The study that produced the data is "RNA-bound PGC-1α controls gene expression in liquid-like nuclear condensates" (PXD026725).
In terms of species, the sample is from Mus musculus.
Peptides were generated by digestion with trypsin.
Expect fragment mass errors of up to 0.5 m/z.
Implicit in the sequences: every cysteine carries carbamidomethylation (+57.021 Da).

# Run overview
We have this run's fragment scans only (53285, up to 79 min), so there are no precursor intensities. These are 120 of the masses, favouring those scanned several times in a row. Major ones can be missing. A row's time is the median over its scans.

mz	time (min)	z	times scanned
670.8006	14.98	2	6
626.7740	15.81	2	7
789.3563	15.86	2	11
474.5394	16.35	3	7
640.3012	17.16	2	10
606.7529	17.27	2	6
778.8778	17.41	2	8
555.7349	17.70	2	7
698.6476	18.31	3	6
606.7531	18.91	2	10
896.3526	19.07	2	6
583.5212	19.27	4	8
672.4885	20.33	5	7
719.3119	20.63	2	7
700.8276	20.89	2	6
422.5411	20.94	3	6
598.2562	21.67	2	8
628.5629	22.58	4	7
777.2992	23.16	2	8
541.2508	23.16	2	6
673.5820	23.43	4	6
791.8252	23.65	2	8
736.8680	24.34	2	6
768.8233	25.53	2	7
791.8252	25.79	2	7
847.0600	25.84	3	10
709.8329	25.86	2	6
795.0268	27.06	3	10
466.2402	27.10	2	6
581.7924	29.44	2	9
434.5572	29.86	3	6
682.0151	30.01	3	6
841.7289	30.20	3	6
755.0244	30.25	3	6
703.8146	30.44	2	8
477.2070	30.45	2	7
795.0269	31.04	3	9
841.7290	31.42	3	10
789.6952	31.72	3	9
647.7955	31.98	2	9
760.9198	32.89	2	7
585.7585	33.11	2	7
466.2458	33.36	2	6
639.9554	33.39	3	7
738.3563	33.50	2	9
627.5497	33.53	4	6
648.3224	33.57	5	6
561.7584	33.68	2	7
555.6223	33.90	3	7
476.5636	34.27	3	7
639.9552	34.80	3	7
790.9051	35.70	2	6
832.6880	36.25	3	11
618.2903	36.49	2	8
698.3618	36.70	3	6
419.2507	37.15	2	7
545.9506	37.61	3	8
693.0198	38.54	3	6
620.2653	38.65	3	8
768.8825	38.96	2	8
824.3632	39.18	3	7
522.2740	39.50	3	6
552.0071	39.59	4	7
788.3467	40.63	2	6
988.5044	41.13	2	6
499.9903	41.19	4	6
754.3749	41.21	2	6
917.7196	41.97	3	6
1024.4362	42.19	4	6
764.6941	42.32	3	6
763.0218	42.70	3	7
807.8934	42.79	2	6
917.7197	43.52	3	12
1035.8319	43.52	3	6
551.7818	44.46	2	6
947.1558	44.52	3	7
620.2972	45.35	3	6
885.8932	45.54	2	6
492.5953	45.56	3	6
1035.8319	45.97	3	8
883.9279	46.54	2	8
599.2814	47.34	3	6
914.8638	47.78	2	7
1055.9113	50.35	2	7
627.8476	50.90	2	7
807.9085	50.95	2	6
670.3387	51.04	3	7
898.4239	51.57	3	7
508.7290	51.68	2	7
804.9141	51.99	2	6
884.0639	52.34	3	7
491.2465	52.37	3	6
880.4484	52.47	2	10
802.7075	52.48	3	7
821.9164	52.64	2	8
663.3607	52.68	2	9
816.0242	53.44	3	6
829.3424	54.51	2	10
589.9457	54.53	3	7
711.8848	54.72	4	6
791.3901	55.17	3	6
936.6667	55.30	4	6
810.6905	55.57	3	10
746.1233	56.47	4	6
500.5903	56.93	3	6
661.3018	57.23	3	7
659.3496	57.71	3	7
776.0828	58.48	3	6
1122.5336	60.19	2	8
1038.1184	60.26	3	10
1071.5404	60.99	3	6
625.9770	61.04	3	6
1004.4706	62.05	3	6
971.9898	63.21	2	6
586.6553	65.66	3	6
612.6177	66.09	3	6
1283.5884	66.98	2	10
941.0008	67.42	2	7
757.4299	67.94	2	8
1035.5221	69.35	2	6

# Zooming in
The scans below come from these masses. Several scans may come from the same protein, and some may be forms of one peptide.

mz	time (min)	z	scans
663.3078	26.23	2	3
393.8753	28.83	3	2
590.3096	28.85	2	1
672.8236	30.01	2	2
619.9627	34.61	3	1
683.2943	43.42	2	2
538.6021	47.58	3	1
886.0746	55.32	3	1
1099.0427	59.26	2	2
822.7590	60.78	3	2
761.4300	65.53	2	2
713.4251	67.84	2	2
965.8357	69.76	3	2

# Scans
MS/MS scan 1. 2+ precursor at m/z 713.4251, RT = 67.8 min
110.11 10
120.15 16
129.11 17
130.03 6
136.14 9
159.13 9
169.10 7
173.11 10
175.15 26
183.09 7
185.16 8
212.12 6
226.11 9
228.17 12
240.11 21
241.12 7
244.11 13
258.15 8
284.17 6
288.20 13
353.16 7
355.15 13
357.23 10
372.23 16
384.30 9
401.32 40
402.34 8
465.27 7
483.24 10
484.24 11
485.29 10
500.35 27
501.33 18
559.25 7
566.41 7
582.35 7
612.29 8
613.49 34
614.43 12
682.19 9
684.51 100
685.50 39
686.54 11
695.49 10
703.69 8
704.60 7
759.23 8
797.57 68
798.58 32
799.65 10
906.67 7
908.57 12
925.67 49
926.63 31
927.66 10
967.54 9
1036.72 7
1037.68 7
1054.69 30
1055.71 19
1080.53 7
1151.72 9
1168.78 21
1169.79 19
Ranking:
1) GSLNEQIALVLIR (confidence 0.99)
Explained peaks:
110.11 10 ?
120.15 16 ?
129.11 17 ?
130.03 6 ?
136.14 9 ?
159.13 9 ?
169.10 7 ?
173.11 10 ?
175.15 26 y1
183.09 7 ?
185.16 8 ?
212.12 6 ?
226.11 9 ?
228.17 12 ?
240.11 21 b3-H2O
241.12 7 ?
244.11 13 ?
258.15 8 b3
284.17 6 ?
288.20 13 y2
353.16 7 ?
355.15 13 b4-NH3
357.23 10 ?
372.23 16 b4
384.30 9 y3-NH3
401.32 40 y3
402.34 8 y3 iso1
465.27 7 ?
483.24 10 b5-H2O
484.24 11 b5-NH3
485.29 10 ?
500.35 27 y4
501.33 18 ?
559.25 7 ?
566.41 7 ?
582.35 7 ?
612.29 8 b6-NH3
613.49 34 y5
614.43 12 y5 iso1
682.19 9 ?
684.51 100 y6
685.50 39 y6 iso1
686.54 11 ?
695.49 10 ?
703.69 8 ?
704.60 7 ?
759.23 8 ?
797.57 68 y7
798.58 32 y7 iso1
799.65 10 ?
906.67 7 ?
908.57 12 b9-H2O or y8-NH3
925.67 49 y8
926.63 31 y8 iso1
927.66 10 ?
967.54 9 ?
1036.72 7 y9-H2O
1037.68 7 ?
1054.69 30 y9
1055.71 19 y9 iso1
1080.53 7 ?
1151.72 9 y10-NH3
1168.78 21 y10
1169.79 19 y10 iso1

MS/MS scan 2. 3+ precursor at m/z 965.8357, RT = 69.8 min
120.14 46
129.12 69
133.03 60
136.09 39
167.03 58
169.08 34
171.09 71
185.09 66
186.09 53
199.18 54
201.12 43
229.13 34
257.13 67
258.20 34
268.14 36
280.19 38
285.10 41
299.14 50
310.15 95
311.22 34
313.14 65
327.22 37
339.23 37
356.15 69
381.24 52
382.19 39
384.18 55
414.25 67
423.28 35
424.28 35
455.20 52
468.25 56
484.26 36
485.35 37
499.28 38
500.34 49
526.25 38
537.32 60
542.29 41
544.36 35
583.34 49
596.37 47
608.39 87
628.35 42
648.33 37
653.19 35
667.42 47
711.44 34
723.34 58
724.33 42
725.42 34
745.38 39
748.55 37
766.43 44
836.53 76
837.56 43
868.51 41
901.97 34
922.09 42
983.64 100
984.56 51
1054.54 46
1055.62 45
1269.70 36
Ranking:
1) VVNAAQSLLTACPSITSQAFLDANIYK (confidence 0.99)
Explained peaks:
120.14 46 Imm-F
129.12 69 y1-H2O
133.03 60 ?
136.09 39 Imm-Y
167.03 58 ?
169.08 34 ?
171.09 71 a2
185.09 66 ?
186.09 53 ?
199.18 54 b2
201.12 43 ?
229.13 34 ?
257.13 67 ?
258.20 34 ?
268.14 36 ?
280.19 38 ?
285.10 41 ?
299.14 50 ?
310.15 95 y2
311.22 34 ?
313.14 65 b3
327.22 37 ?
339.23 37 ?
356.15 69 ?
381.24 52 ?
382.19 39 ?
384.18 55 b4
414.25 67 ?
423.28 35 y3
424.28 35 ?
455.20 52 b5
468.25 56 ?
484.26 36 ?
485.35 37 ?
499.28 38 ?
500.34 49 ?
526.25 38 ?
537.32 60 y4
542.29 41 ?
544.36 35 ?
583.34 49 b6
596.37 47 ?
608.39 87 y5
628.35 42 ?
648.33 37 ?
653.19 35 ?
667.42 47 ?
711.44 34 ?
723.34 58 y6
724.33 42 ?
725.42 34 ?
745.38 39 ?
748.55 37 ?
766.43 44 ?
836.53 76 y7
837.56 43 y7 iso1
868.51 41 ?
901.97 34 ?
922.09 42 ?
983.64 100 y8
984.56 51 y8 iso1
1054.54 46 y9
1055.62 45 ?
1269.70 36 y11

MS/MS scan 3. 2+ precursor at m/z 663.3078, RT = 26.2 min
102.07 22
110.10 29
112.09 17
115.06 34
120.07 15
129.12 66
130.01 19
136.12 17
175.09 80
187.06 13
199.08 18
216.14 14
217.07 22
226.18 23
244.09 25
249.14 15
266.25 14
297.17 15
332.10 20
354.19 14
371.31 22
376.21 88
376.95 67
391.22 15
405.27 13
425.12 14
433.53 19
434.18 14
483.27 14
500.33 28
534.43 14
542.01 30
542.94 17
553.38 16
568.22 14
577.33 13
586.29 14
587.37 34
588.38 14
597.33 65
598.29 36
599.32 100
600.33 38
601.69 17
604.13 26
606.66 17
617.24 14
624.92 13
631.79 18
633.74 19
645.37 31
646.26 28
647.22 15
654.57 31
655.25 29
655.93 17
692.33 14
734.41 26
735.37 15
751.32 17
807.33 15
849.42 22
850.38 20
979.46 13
Ranking:
1) GGESEDFSSVRR (confidence 0.99)
Explained peaks:
102.07 22 ?
110.10 29 ?
112.09 17 ?
115.06 34 b2
120.07 15 Imm-F
129.12 66 ?
130.01 19 ?
136.12 17 ?
175.09 80 y1
187.06 13 ?
199.08 18 ?
216.14 14 a3
217.07 22 ?
226.18 23 b3-H2O
244.09 25 b3
249.14 15 ?
266.25 14 ?
297.17 15 ?
332.10 20 ?
354.19 14 ?
371.31 22 ?
376.21 88 y6++
376.95 67 ?
391.22 15 ?
405.27 13 ?
425.12 14 ?
433.53 19 ?
434.18 14 ?
483.27 14 ?
500.33 28 y4-NH3
534.43 14 ?
542.01 30 y9++
542.94 17 ?
553.38 16 ?
568.22 14 ?
577.33 13 ?
586.29 14 y5-H2O
587.37 34 ?
588.38 14 ?
597.33 65 ?
598.29 36 ?
599.32 100 ?
600.33 38 ?
601.69 17 ?
604.13 26 ?
606.66 17 ?
617.24 14 ?
624.92 13 ?
631.79 18 ?
633.74 19 ?
645.37 31 ?
646.26 28 ?
647.22 15 ?
654.57 31 prec-H2O++
655.25 29 ?
655.93 17 ?
692.33 14 ?
734.41 26 y6-NH3
735.37 15 y6-NH3 iso1
751.32 17 y6
807.33 15 ?
849.42 22 y7-NH3
850.38 20 ?
979.46 13 ?

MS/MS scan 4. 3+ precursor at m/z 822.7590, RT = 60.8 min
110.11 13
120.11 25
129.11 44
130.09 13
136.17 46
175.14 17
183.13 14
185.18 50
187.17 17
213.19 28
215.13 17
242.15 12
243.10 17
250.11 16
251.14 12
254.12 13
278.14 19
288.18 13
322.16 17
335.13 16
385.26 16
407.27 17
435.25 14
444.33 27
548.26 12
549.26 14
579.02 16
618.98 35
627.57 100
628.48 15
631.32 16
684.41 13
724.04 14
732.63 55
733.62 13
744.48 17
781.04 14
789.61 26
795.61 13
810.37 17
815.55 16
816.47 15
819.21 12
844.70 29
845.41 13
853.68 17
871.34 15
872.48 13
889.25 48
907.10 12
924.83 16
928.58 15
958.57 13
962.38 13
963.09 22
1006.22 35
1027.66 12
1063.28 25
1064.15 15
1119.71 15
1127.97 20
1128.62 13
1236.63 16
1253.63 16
Ranking:
1) VLENSFAQNPLPPEEELDRLR (confidence 0.99)
Explained peaks:
110.11 13 ?
120.11 25 Imm-F
129.11 44 ?
130.09 13 ?
136.17 46 ?
175.14 17 y1
183.13 14 ?
185.18 50 a2
187.17 17 ?
213.19 28 b2
215.13 17 ?
242.15 12 ?
243.10 17 ?
250.11 16 ?
251.14 12 ?
254.12 13 ?
278.14 19 ?
288.18 13 y2
322.16 17 ?
335.13 16 ?
385.26 16 ?
407.27 17 ?
435.25 14 ?
444.33 27 y3
548.26 12 ?
549.26 14 ?
579.02 16 y9++
618.98 35 ?
627.57 100 y10++
628.48 15 ?
631.32 16 ?
684.41 13 ?
724.04 14 ?
732.63 55 y12++
733.62 13 ?
744.48 17 ?
781.04 14 ?
789.61 26 y13++
795.61 13 ?
810.37 17 ?
815.55 16 ?
816.47 15 ?
819.21 12 ?
844.70 29 ?
845.41 13 ?
853.68 17 y14++
871.34 15 ?
872.48 13 ?
889.25 48 ?
907.10 12 ?
924.83 16 ?
928.58 15 ?
958.57 13 ?
962.38 13 y16++
963.09 22 ?
1006.22 35 y17++
1027.66 12 ?
1063.28 25 y18++
1064.15 15 ?
1119.71 15 ?
1127.97 20 y19++
1128.62 13 ?
1236.63 16 ?
1253.63 16 y10

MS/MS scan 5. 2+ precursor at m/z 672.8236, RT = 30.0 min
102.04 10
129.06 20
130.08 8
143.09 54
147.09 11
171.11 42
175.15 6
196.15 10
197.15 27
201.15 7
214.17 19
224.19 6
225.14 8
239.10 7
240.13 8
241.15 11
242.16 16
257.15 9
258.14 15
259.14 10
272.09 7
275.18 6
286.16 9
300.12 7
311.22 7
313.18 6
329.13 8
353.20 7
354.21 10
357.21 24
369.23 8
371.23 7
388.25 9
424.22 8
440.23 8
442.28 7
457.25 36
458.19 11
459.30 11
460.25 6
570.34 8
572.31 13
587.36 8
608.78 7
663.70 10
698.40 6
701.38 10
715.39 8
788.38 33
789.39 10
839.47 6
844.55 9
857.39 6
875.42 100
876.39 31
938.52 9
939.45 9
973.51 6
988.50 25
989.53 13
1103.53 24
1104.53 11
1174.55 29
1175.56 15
Ranking:
1) AVADISSEDQGPR (confidence 0.99)
Explained peaks:
102.04 10 ?
129.06 20 ?
130.08 8 ?
143.09 54 a2
147.09 11 ?
171.11 42 b2
175.15 6 y1
196.15 10 ?
197.15 27 ?
201.15 7 ?
214.17 19 a3
224.19 6 b3-H2O
225.14 8 b3-NH3
239.10 7 ?
240.13 8 ?
241.15 11 ?
242.16 16 b3
257.15 9 ?
258.14 15 ?
259.14 10 ?
272.09 7 y2
275.18 6 ?
286.16 9 ?
300.12 7 ?
311.22 7 y3-H2O
313.18 6 ?
329.13 8 y3
353.20 7 ?
354.21 10 ?
357.21 24 b4
369.23 8 ?
371.23 7 ?
388.25 9 ?
424.22 8 ?
440.23 8 y4-NH3
442.28 7 a5
457.25 36 y4
458.19 11 y4 iso1
459.30 11 ?
460.25 6 ?
570.34 8 ?
572.31 13 y5
587.36 8 ?
608.78 7 ?
663.70 10 prec-H2O++
698.40 6 ?
701.38 10 y6
715.39 8 ?
788.38 33 y7
789.39 10 y7 iso1
839.47 6 ?
844.55 9 ?
857.39 6 y8-H2O
875.42 100 y8
876.39 31 y8 iso1
938.52 9 ?
939.45 9 ?
973.51 6 ?
988.50 25 y9
989.53 13 y9 iso1
1103.53 24 y10
1104.53 11 y10 iso1
1174.55 29 y11
1175.56 15 y11 iso1

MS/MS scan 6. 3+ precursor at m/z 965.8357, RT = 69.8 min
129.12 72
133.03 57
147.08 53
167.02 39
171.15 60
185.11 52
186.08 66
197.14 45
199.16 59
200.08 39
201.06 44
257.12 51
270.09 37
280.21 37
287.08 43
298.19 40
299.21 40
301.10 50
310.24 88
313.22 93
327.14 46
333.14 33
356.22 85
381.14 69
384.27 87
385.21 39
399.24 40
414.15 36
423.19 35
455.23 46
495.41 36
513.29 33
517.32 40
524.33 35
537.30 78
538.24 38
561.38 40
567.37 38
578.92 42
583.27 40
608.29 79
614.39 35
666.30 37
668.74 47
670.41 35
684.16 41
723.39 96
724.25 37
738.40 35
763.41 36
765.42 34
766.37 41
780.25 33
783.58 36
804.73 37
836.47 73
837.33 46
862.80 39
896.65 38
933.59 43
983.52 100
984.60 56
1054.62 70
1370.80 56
Same precursor as scan 2 and at about the same time. The peaks in common include that scan's y2, y3, y4, y5, y6, y7, y8 and y9.
Ranking:
1) VVNAAQSLLTACPSITSQAFLDANIYK (confidence 0.99)
Explained peaks:
129.12 72 y1-H2O
133.03 57 ?
147.08 53 y1
167.02 39 ?
171.15 60 a2
185.11 52 ?
186.08 66 ?
197.14 45 ?
199.16 59 b2
200.08 39 ?
201.06 44 ?
257.12 51 ?
270.09 37 ?
280.21 37 ?
287.08 43 ?
298.19 40 ?
299.21 40 ?
301.10 50 ?
310.24 88 y2
313.22 93 b3
327.14 46 ?
333.14 33 ?
356.22 85 ?
381.14 69 ?
384.27 87 b4
385.21 39 ?
399.24 40 ?
414.15 36 ?
423.19 35 y3
455.23 46 b5
495.41 36 ?
513.29 33 ?
517.32 40 ?
524.33 35 ?
537.30 78 y4
538.24 38 y4 iso1
561.38 40 ?
567.37 38 ?
578.92 42 ?
583.27 40 b6
608.29 79 y5
614.39 35 ?
666.30 37 ?
668.74 47 ?
670.41 35 b7
684.16 41 ?
723.39 96 y6
724.25 37 y6 iso1
738.40 35 ?
763.41 36 b15++
765.42 34 b8-H2O
766.37 41 ?
780.25 33 ?
783.58 36 ?
804.73 37 ?
836.47 73 y7
837.33 46 y7 iso1
862.80 39 ?
896.65 38 ?
933.59 43 ?
983.52 100 y8
984.60 56 y8 iso1
1054.62 70 y9
1370.80 56 y12

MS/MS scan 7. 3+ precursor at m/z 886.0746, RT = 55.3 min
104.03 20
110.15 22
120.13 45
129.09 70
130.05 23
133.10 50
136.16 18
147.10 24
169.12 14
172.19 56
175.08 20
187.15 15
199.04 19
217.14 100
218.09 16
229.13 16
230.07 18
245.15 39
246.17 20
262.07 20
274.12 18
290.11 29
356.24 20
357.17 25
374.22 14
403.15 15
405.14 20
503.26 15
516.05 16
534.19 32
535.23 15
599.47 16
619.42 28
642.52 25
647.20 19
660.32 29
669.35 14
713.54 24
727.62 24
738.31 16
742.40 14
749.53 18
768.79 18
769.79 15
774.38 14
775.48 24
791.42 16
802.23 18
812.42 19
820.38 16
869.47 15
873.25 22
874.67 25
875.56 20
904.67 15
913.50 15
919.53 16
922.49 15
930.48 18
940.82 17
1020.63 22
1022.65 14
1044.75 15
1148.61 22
Ranking:
1) MLCEEDLQTLCDKTQMSAQQVK (confidence 0.99)
Explained peaks:
104.03 20 Imm-M
110.15 22 ?
120.13 45 ?
129.09 70 y1-H2O
130.05 23 ?
133.10 50 ?
136.16 18 ?
147.10 24 y1
169.12 14 ?
172.19 56 ?
175.08 20 ?
187.15 15 ?
199.04 19 ?
217.14 100 a2
218.09 16 ?
229.13 16 y2-NH3
230.07 18 ?
245.15 39 b2
246.17 20 y2
262.07 20 ?
274.12 18 ?
290.11 29 ?
356.24 20 y3-H2O
357.17 25 y3-NH3
374.22 14 y3
403.15 15 ?
405.14 20 b3
503.26 15 ?
516.05 16 ?
534.19 32 b4
535.23 15 b4 iso1
599.47 16 ?
619.42 28 ?
642.52 25 ?
647.20 19 ?
660.32 29 y6
669.35 14 ?
713.54 24 ?
727.62 24 ?
738.31 16 ?
742.40 14 ?
749.53 18 ?
768.79 18 y13++
769.79 15 ?
774.38 14 y7-NH3
775.48 24 ?
791.42 16 y7
802.23 18 ?
812.42 19 ?
820.38 16 ?
869.47 15 b14++
873.25 22 ?
874.67 25 ?
875.56 20 ?
904.67 15 ?
913.50 15 ?
919.53 16 y8
922.49 15 ?
930.48 18 ?
940.82 17 ?
1020.63 22 y9
1022.65 14 ?
1044.75 15 ?
1148.61 22 y10

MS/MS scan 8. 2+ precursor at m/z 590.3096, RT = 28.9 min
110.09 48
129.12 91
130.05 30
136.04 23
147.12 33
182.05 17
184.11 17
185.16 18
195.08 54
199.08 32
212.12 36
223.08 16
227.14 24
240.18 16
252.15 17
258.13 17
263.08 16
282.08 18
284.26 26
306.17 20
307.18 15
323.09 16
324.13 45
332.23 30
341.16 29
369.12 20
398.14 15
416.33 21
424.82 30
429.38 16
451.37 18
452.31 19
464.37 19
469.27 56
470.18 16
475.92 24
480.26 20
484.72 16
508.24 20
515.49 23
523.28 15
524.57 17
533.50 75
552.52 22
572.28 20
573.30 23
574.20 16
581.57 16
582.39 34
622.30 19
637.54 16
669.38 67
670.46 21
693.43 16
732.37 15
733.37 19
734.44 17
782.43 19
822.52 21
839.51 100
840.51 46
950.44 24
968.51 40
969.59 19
Ranking:
1) NPEGLSLHNAK (confidence 0.99)
Explained peaks:
110.09 48 Imm-H
129.12 91 y1-H2O
130.05 30 ?
136.04 23 ?
147.12 33 y1
182.05 17 ?
184.11 17 a2
185.16 18 ?
195.08 54 b2-NH3
199.08 32 ?
212.12 36 b2
223.08 16 ?
227.14 24 ?
240.18 16 ?
252.15 17 ?
258.13 17 ?
263.08 16 ?
282.08 18 ?
284.26 26 ?
306.17 20 ?
307.18 15 ?
323.09 16 b3-H2O
324.13 45 b3-NH3
332.23 30 y3
341.16 29 b3
369.12 20 ?
398.14 15 b4
416.33 21 ?
424.82 30 ?
429.38 16 ?
451.37 18 ?
452.31 19 ?
464.37 19 ?
469.27 56 y4
470.18 16 y4 iso1
475.92 24 ?
480.26 20 ?
484.72 16 ?
508.24 20 ?
515.49 23 ?
523.28 15 ?
524.57 17 ?
533.50 75 y10++
552.52 22 ?
572.28 20 ?
573.30 23 ?
574.20 16 ?
581.57 16 prec-H2O++
582.39 34 y5
622.30 19 ?
637.54 16 ?
669.38 67 y6
670.46 21 y6 iso1
693.43 16 b7-H2O
732.37 15 ?
733.37 19 ?
734.44 17 ?
782.43 19 y7
822.52 21 ?
839.51 100 y8
840.51 46 y8 iso1
950.44 24 ?
968.51 40 y9
969.59 19 y9 iso1

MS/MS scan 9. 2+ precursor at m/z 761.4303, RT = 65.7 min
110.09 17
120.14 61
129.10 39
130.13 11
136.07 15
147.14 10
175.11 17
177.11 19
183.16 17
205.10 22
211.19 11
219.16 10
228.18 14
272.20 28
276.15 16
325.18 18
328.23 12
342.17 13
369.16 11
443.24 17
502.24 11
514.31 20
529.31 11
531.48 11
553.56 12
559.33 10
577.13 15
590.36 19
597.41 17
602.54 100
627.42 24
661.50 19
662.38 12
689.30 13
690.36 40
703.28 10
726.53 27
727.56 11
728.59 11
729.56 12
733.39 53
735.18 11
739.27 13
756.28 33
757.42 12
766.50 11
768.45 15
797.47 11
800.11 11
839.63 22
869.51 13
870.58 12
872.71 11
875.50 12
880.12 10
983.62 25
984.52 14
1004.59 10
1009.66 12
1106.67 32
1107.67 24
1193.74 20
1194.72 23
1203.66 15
Ranking:
1) GNFPPGLLVIAPGNR (confidence 0.99)
Explained peaks:
110.09 17 ?
120.14 61 Imm-F
129.10 39 ?
130.13 11 ?
136.07 15 ?
147.14 10 ?
175.11 17 y1
177.11 19 ?
183.16 17 ?
205.10 22 ?
211.19 11 ?
219.16 10 ?
228.18 14 ?
272.20 28 y2-NH3
276.15 16 ?
325.18 18 ?
328.23 12 y3-H2O
342.17 13 ?
369.16 11 ?
443.24 17 y4
502.24 11 ?
514.31 20 y5
529.31 11 ?
531.48 11 ?
553.56 12 ?
559.33 10 ?
577.13 15 ?
590.36 19 ?
597.41 17 ?
602.54 100 y12++
627.42 24 y6
661.50 19 ?
662.38 12 ?
689.30 13 ?
690.36 40 ?
703.28 10 ?
726.53 27 y7
727.56 11 y7 iso1
728.59 11 ?
729.56 12 ?
733.39 53 y14++
735.18 11 ?
739.27 13 ?
756.28 33 ?
757.42 12 ?
766.50 11 ?
768.45 15 a8
797.47 11 ?
800.11 11 ?
839.63 22 y8
869.51 13 ?
870.58 12 ?
872.71 11 ?
875.50 12 ?
880.12 10 ?
983.62 25 ?
984.52 14 ?
1004.59 10 ?
1009.66 12 y10
1106.67 32 y11
1107.67 24 y11 iso1
1193.74 20 ?
1194.72 23 ?
1203.66 15 y12

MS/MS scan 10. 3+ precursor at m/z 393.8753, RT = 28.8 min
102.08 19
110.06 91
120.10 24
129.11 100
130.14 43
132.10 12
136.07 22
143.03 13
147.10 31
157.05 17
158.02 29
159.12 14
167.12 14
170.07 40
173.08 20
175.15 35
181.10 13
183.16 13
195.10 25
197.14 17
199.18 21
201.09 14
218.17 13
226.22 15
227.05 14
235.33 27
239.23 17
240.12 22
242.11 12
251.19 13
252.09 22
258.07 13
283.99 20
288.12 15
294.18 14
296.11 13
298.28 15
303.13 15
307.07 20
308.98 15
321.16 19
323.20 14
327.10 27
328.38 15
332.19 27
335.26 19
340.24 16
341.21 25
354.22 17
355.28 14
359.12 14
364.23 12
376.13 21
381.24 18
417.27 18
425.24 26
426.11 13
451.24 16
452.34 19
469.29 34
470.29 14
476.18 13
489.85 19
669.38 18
Same neutral mass as scan 8, in a different charge state and at about the same time. Shared peaks include that scan's b3, y1, y3, y4 and y6.
Ranking:
1) NPEGLSLHNAK (confidence 0.98)
Explained peaks:
102.08 19 ?
110.06 91 Imm-H
120.10 24 ?
129.11 100 y1-H2O
130.14 43 ?
132.10 12 ?
136.07 22 ?
143.03 13 ?
147.10 31 y1
157.05 17 ?
158.02 29 ?
159.12 14 ?
167.12 14 ?
170.07 40 ?
173.08 20 ?
175.15 35 ?
181.10 13 ?
183.16 13 ?
195.10 25 b2-NH3 or y5+++
197.14 17 ?
199.18 21 ?
201.09 14 ?
218.17 13 y2
226.22 15 ?
227.05 14 ?
235.33 27 ?
239.23 17 ?
240.12 22 ?
242.11 12 ?
251.19 13 ?
252.09 22 ?
258.07 13 ?
283.99 20 ?
288.12 15 ?
294.18 14 ?
296.11 13 ?
298.28 15 ?
303.13 15 ?
307.07 20 ?
308.98 15 ?
321.16 19 ?
323.20 14 ?
327.10 27 ?
328.38 15 ?
332.19 27 y3
335.26 19 y6++
340.24 16 ?
341.21 25 b3
354.22 17 ?
355.28 14 ?
359.12 14 ?
364.23 12 ?
376.13 21 ?
381.24 18 ?
417.27 18 ?
425.24 26 ?
426.11 13 ?
451.24 16 ?
452.34 19 ?
469.29 34 y4
470.29 14 y4 iso1
476.18 13 ?
489.85 19 ?
669.38 18 y6

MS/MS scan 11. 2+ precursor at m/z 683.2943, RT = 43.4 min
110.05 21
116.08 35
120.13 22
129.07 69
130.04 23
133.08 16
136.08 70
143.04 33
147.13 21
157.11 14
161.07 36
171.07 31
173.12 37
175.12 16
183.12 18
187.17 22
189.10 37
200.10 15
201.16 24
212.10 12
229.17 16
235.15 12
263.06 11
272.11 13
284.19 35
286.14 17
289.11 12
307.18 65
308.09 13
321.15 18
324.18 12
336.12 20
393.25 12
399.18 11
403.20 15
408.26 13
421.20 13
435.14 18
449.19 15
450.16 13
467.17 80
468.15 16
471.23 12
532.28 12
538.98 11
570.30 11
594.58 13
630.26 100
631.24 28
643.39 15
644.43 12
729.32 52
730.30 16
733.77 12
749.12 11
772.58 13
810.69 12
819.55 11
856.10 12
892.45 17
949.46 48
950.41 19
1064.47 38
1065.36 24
Ranking:
1) STLDGYVYCCK (confidence 0.99)
Explained peaks:
110.05 21 ?
116.08 35 ?
120.13 22 ?
129.07 69 y1-H2O
130.04 23 ?
133.08 16 ?
136.08 70 Imm-Y
143.04 33 ?
147.13 21 y1
157.11 14 ?
161.07 36 a2
171.07 31 b2-H2O
173.12 37 ?
175.12 16 ?
183.12 18 ?
187.17 22 ?
189.10 37 b2
200.10 15 ?
201.16 24 ?
212.10 12 ?
229.17 16 ?
235.15 12 ?
263.06 11 ?
272.11 13 ?
284.19 35 b3-H2O
286.14 17 ?
289.11 12 y2-H2O
307.18 65 y2
308.09 13 ?
321.15 18 ?
324.18 12 ?
336.12 20 ?
393.25 12 ?
399.18 11 b4-H2O
403.20 15 ?
408.26 13 ?
421.20 13 ?
435.14 18 ?
449.19 15 y3-H2O
450.16 13 ?
467.17 80 y3
468.15 16 y3 iso1
471.23 12 ?
532.28 12 ?
538.98 11 ?
570.30 11 ?
594.58 13 ?
630.26 100 y4
631.24 28 y4 iso1
643.39 15 ?
644.43 12 ?
729.32 52 y5
730.30 16 y5 iso1
733.77 12 ?
749.12 11 ?
772.58 13 ?
810.69 12 ?
819.55 11 ?
856.10 12 ?
892.45 17 y6
949.46 48 y7
950.41 19 y7 iso1
1064.47 38 y8
1065.36 24 y8 iso1

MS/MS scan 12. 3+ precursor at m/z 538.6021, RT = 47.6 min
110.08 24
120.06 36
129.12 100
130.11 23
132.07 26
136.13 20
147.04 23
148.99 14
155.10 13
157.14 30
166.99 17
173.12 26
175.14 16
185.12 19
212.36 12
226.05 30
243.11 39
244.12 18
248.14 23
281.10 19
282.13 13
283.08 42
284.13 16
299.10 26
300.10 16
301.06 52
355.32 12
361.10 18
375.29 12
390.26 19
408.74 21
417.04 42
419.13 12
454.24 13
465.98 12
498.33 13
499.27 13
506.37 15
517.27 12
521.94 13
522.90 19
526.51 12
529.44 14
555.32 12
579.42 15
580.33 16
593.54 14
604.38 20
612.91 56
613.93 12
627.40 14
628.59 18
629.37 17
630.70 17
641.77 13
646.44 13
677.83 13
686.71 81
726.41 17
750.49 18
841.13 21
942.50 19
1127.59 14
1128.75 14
Ranking:
1) NQFPGQSEVEHLTK (confidence 0.99)
Explained peaks:
110.08 24 Imm-H
120.06 36 Imm-F
129.12 100 y1-H2O
130.11 23 ?
132.07 26 ?
136.13 20 ?
147.04 23 y1
148.99 14 ?
155.10 13 ?
157.14 30 ?
166.99 17 ?
173.12 26 ?
175.14 16 ?
185.12 19 ?
212.36 12 ?
226.05 30 b2-NH3
243.11 39 b2
244.12 18 ?
248.14 23 y2
281.10 19 ?
282.13 13 ?
283.08 42 ?
284.13 16 ?
299.10 26 ?
300.10 16 ?
301.06 52 ?
355.32 12 ?
361.10 18 y3
375.29 12 ?
390.26 19 b3
408.74 21 ?
417.04 42 ?
419.13 12 ?
454.24 13 ?
465.98 12 ?
498.33 13 y4
499.27 13 ?
506.37 15 ?
517.27 12 ?
521.94 13 ?
522.90 19 ?
526.51 12 ?
529.44 14 ?
555.32 12 ?
579.42 15 ?
580.33 16 ?
593.54 14 ?
604.38 20 ?
612.91 56 y11++
613.93 12 ?
627.40 14 y5 or b11++
628.59 18 ?
629.37 17 ?
630.70 17 ?
641.77 13 ?
646.44 13 ?
677.83 13 ?
686.71 81 y12++
726.41 17 y6
750.49 18 y13++
841.13 21 ?
942.50 19 y8
1127.59 14 y10
1128.75 14 ?

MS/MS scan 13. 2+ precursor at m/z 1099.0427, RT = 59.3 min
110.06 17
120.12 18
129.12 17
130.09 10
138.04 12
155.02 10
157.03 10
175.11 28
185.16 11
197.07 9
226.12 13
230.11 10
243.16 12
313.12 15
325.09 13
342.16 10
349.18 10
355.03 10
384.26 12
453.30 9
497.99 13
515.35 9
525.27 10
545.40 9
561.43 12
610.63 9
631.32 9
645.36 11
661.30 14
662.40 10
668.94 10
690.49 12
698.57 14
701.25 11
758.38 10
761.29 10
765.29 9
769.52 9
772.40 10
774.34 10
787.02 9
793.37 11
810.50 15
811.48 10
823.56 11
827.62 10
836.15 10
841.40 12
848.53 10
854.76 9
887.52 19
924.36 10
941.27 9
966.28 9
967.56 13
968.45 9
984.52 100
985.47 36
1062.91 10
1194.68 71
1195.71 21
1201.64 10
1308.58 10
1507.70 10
Ranking:
1) VLENSFAQNPLPPEEELDR (confidence 0.99)
Explained peaks:
110.06 17 ?
120.12 18 Imm-F
129.12 17 ?
130.09 10 ?
138.04 12 ?
155.02 10 ?
157.03 10 ?
175.11 28 y1
185.16 11 a2
197.07 9 ?
226.12 13 ?
230.11 10 ?
243.16 12 ?
313.12 15 ?
325.09 13 ?
342.16 10 b3
349.18 10 ?
355.03 10 ?
384.26 12 ?
453.30 9 ?
497.99 13 ?
515.35 9 a5 or y4-NH3
525.27 10 b5-H2O
545.40 9 ?
561.43 12 ?
610.63 9 ?
631.32 9 ?
645.36 11 ?
661.30 14 y5
662.40 10 ?
668.94 10 ?
690.49 12 b6
698.57 14 ?
701.25 11 ?
758.38 10 ?
761.29 10 b7
765.29 9 ?
769.52 9 ?
772.40 10 y6-H2O
774.34 10 ?
787.02 9 ?
793.37 11 ?
810.50 15 ?
811.48 10 ?
823.56 11 ?
827.62 10 ?
836.15 10 ?
841.40 12 ?
848.53 10 ?
854.76 9 ?
887.52 19 y7
924.36 10 ?
941.27 9 ?
966.28 9 ?
967.56 13 y8-NH3
968.45 9 y8-NH3 iso1
984.52 100 y8
985.47 36 y8 iso1
1062.91 10 ?
1194.68 71 y10
1195.71 21 ?
1201.64 10 ?
1308.58 10 y11
1507.70 10 y13

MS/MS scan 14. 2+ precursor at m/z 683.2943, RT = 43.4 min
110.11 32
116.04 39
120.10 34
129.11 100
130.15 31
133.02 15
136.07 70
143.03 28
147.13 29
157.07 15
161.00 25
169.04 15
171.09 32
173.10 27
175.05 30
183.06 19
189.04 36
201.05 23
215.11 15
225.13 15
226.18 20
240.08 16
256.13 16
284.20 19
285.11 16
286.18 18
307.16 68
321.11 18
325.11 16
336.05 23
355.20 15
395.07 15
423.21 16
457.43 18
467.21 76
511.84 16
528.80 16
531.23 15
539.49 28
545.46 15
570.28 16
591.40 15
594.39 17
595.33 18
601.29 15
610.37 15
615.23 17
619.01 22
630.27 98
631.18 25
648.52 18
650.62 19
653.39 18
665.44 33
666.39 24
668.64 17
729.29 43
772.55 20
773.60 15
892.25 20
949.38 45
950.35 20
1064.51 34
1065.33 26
Same precursor as scan 11 and at about the same time. The peaks in common include scan 11's y1, y2, y3, y4, y5, y6, y7 and y8.
Ranking:
1) STLDGYVYCCK (confidence 0.99)
Explained peaks:
110.11 32 ?
116.04 39 ?
120.10 34 ?
129.11 100 y1-H2O
130.15 31 ?
133.02 15 ?
136.07 70 Imm-Y
143.03 28 ?
147.13 29 y1
157.07 15 ?
161.00 25 ?
169.04 15 ?
171.09 32 b2-H2O
173.10 27 ?
175.05 30 ?
183.06 19 ?
189.04 36 b2
201.05 23 ?
215.11 15 ?
225.13 15 ?
226.18 20 ?
240.08 16 ?
256.13 16 ?
284.20 19 b3-H2O
285.11 16 ?
286.18 18 ?
307.16 68 y2
321.11 18 ?
325.11 16 ?
336.05 23 ?
355.20 15 ?
395.07 15 ?
423.21 16 ?
457.43 18 ?
467.21 76 y3
511.84 16 ?
528.80 16 ?
531.23 15 ?
539.49 28 ?
545.46 15 ?
570.28 16 ?
591.40 15 ?
594.39 17 ?
595.33 18 ?
601.29 15 ?
610.37 15 ?
615.23 17 ?
619.01 22 ?
630.27 98 y4
631.18 25 y4 iso1
648.52 18 ?
650.62 19 ?
653.39 18 ?
665.44 33 ?
666.39 24 ?
668.64 17 ?
729.29 43 y5
772.55 20 ?
773.60 15 ?
892.25 20 y6
949.38 45 y7
950.35 20 y7 iso1
1064.51 34 y8
1065.33 26 y8 iso1

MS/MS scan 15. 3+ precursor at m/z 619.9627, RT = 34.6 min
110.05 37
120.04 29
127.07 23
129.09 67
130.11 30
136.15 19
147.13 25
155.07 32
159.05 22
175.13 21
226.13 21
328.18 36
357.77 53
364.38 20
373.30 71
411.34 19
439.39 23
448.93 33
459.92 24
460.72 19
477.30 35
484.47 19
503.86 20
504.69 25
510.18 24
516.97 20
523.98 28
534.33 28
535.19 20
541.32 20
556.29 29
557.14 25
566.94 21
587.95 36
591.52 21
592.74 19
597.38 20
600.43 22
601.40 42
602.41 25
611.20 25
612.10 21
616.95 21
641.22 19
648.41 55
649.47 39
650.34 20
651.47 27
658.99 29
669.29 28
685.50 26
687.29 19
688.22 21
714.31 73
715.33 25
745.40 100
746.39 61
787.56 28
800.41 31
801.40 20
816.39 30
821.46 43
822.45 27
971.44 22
Ranking:
1) EGDHTFINGAAPGSQASAK (confidence 0.99)
Explained peaks:
110.05 37 Imm-H
120.04 29 Imm-F
127.07 23 ?
129.09 67 y1-H2O
130.11 30 ?
136.15 19 ?
147.13 25 y1
155.07 32 ?
159.05 22 a2
175.13 21 ?
226.13 21 ?
328.18 36 ?
357.77 53 ?
364.38 20 ?
373.30 71 y8++
411.34 19 ?
439.39 23 ?
448.93 33 ?
459.92 24 ?
460.72 19 ?
477.30 35 b9-H2O++
484.47 19 ?
503.86 20 ?
504.69 25 ?
510.18 24 ?
516.97 20 ?
523.98 28 ?
534.33 28 ?
535.19 20 ?
541.32 20 ?
556.29 29 ?
557.14 25 ?
566.94 21 ?
587.95 36 ?
591.52 21 y6
592.74 19 ?
597.38 20 ?
600.43 22 ?
601.40 42 ?
602.41 25 ?
611.20 25 ?
612.10 21 ?
616.95 21 ?
641.22 19 ?
648.41 55 y7
649.47 39 ?
650.34 20 ?
651.47 27 ?
658.99 29 ?
669.29 28 ?
685.50 26 ?
687.29 19 b6
688.22 21 ?
714.31 73 ?
715.33 25 ?
745.40 100 y8
746.39 61 y8 iso1
787.56 28 ?
800.41 31 b7
801.40 20 b7 iso1
816.39 30 y9
821.46 43 ?
822.45 27 ?
971.44 22 b9

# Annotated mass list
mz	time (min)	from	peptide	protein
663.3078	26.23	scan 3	GGESEDFSSVRR	Acbd5
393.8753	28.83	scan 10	NPEGLSLHNAK	Zhx3
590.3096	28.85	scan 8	NPEGLSLHNAK	Zhx3
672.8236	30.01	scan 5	AVADISSEDQGPR	Zhx3
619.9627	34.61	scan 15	EGDHTFINGAAPGSQASAK	Zhx3
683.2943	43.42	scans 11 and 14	STLDGYVYCCK	Zhx3
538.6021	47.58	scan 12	NQFPGQSEVEHLTK	Zhx3
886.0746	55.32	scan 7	MLCEEDLQTLCDKTQMSAQQVK	Zhx3
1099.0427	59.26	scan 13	VLENSFAQNPLPPEEELDR	Zhx3
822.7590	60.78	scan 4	VLENSFAQNPLPPEEELDRLR	Zhx3
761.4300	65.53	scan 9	GNFPPGLLVIAPGNR	Zhx3
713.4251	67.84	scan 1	GSLNEQIALVLIR	Acbd5
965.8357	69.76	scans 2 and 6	VVNAAQSLLTACPSITSQAFLDANIYK	Zhx3

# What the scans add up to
- Scans 1 and 3: 2 peptides of Acyl-CoA-binding domain-containing protein 5 (Acbd5, Q5XG73). These scans cover residues 374-385 and 420-432 of its 508 residues.
- Scans 2, 4, 5, 6, 7, 8, 9, 10, 11, 12, 13, 14 and 15: 10 peptides of Zinc fingers and homeoboxes protein 3 (Zhx3, Q8C0Q2). These scans cover residues 70-80, 120-130, 223-241, 467-493, 511-524, 621-641, 828-842, 854-875 and 888-900 of its 951 residues.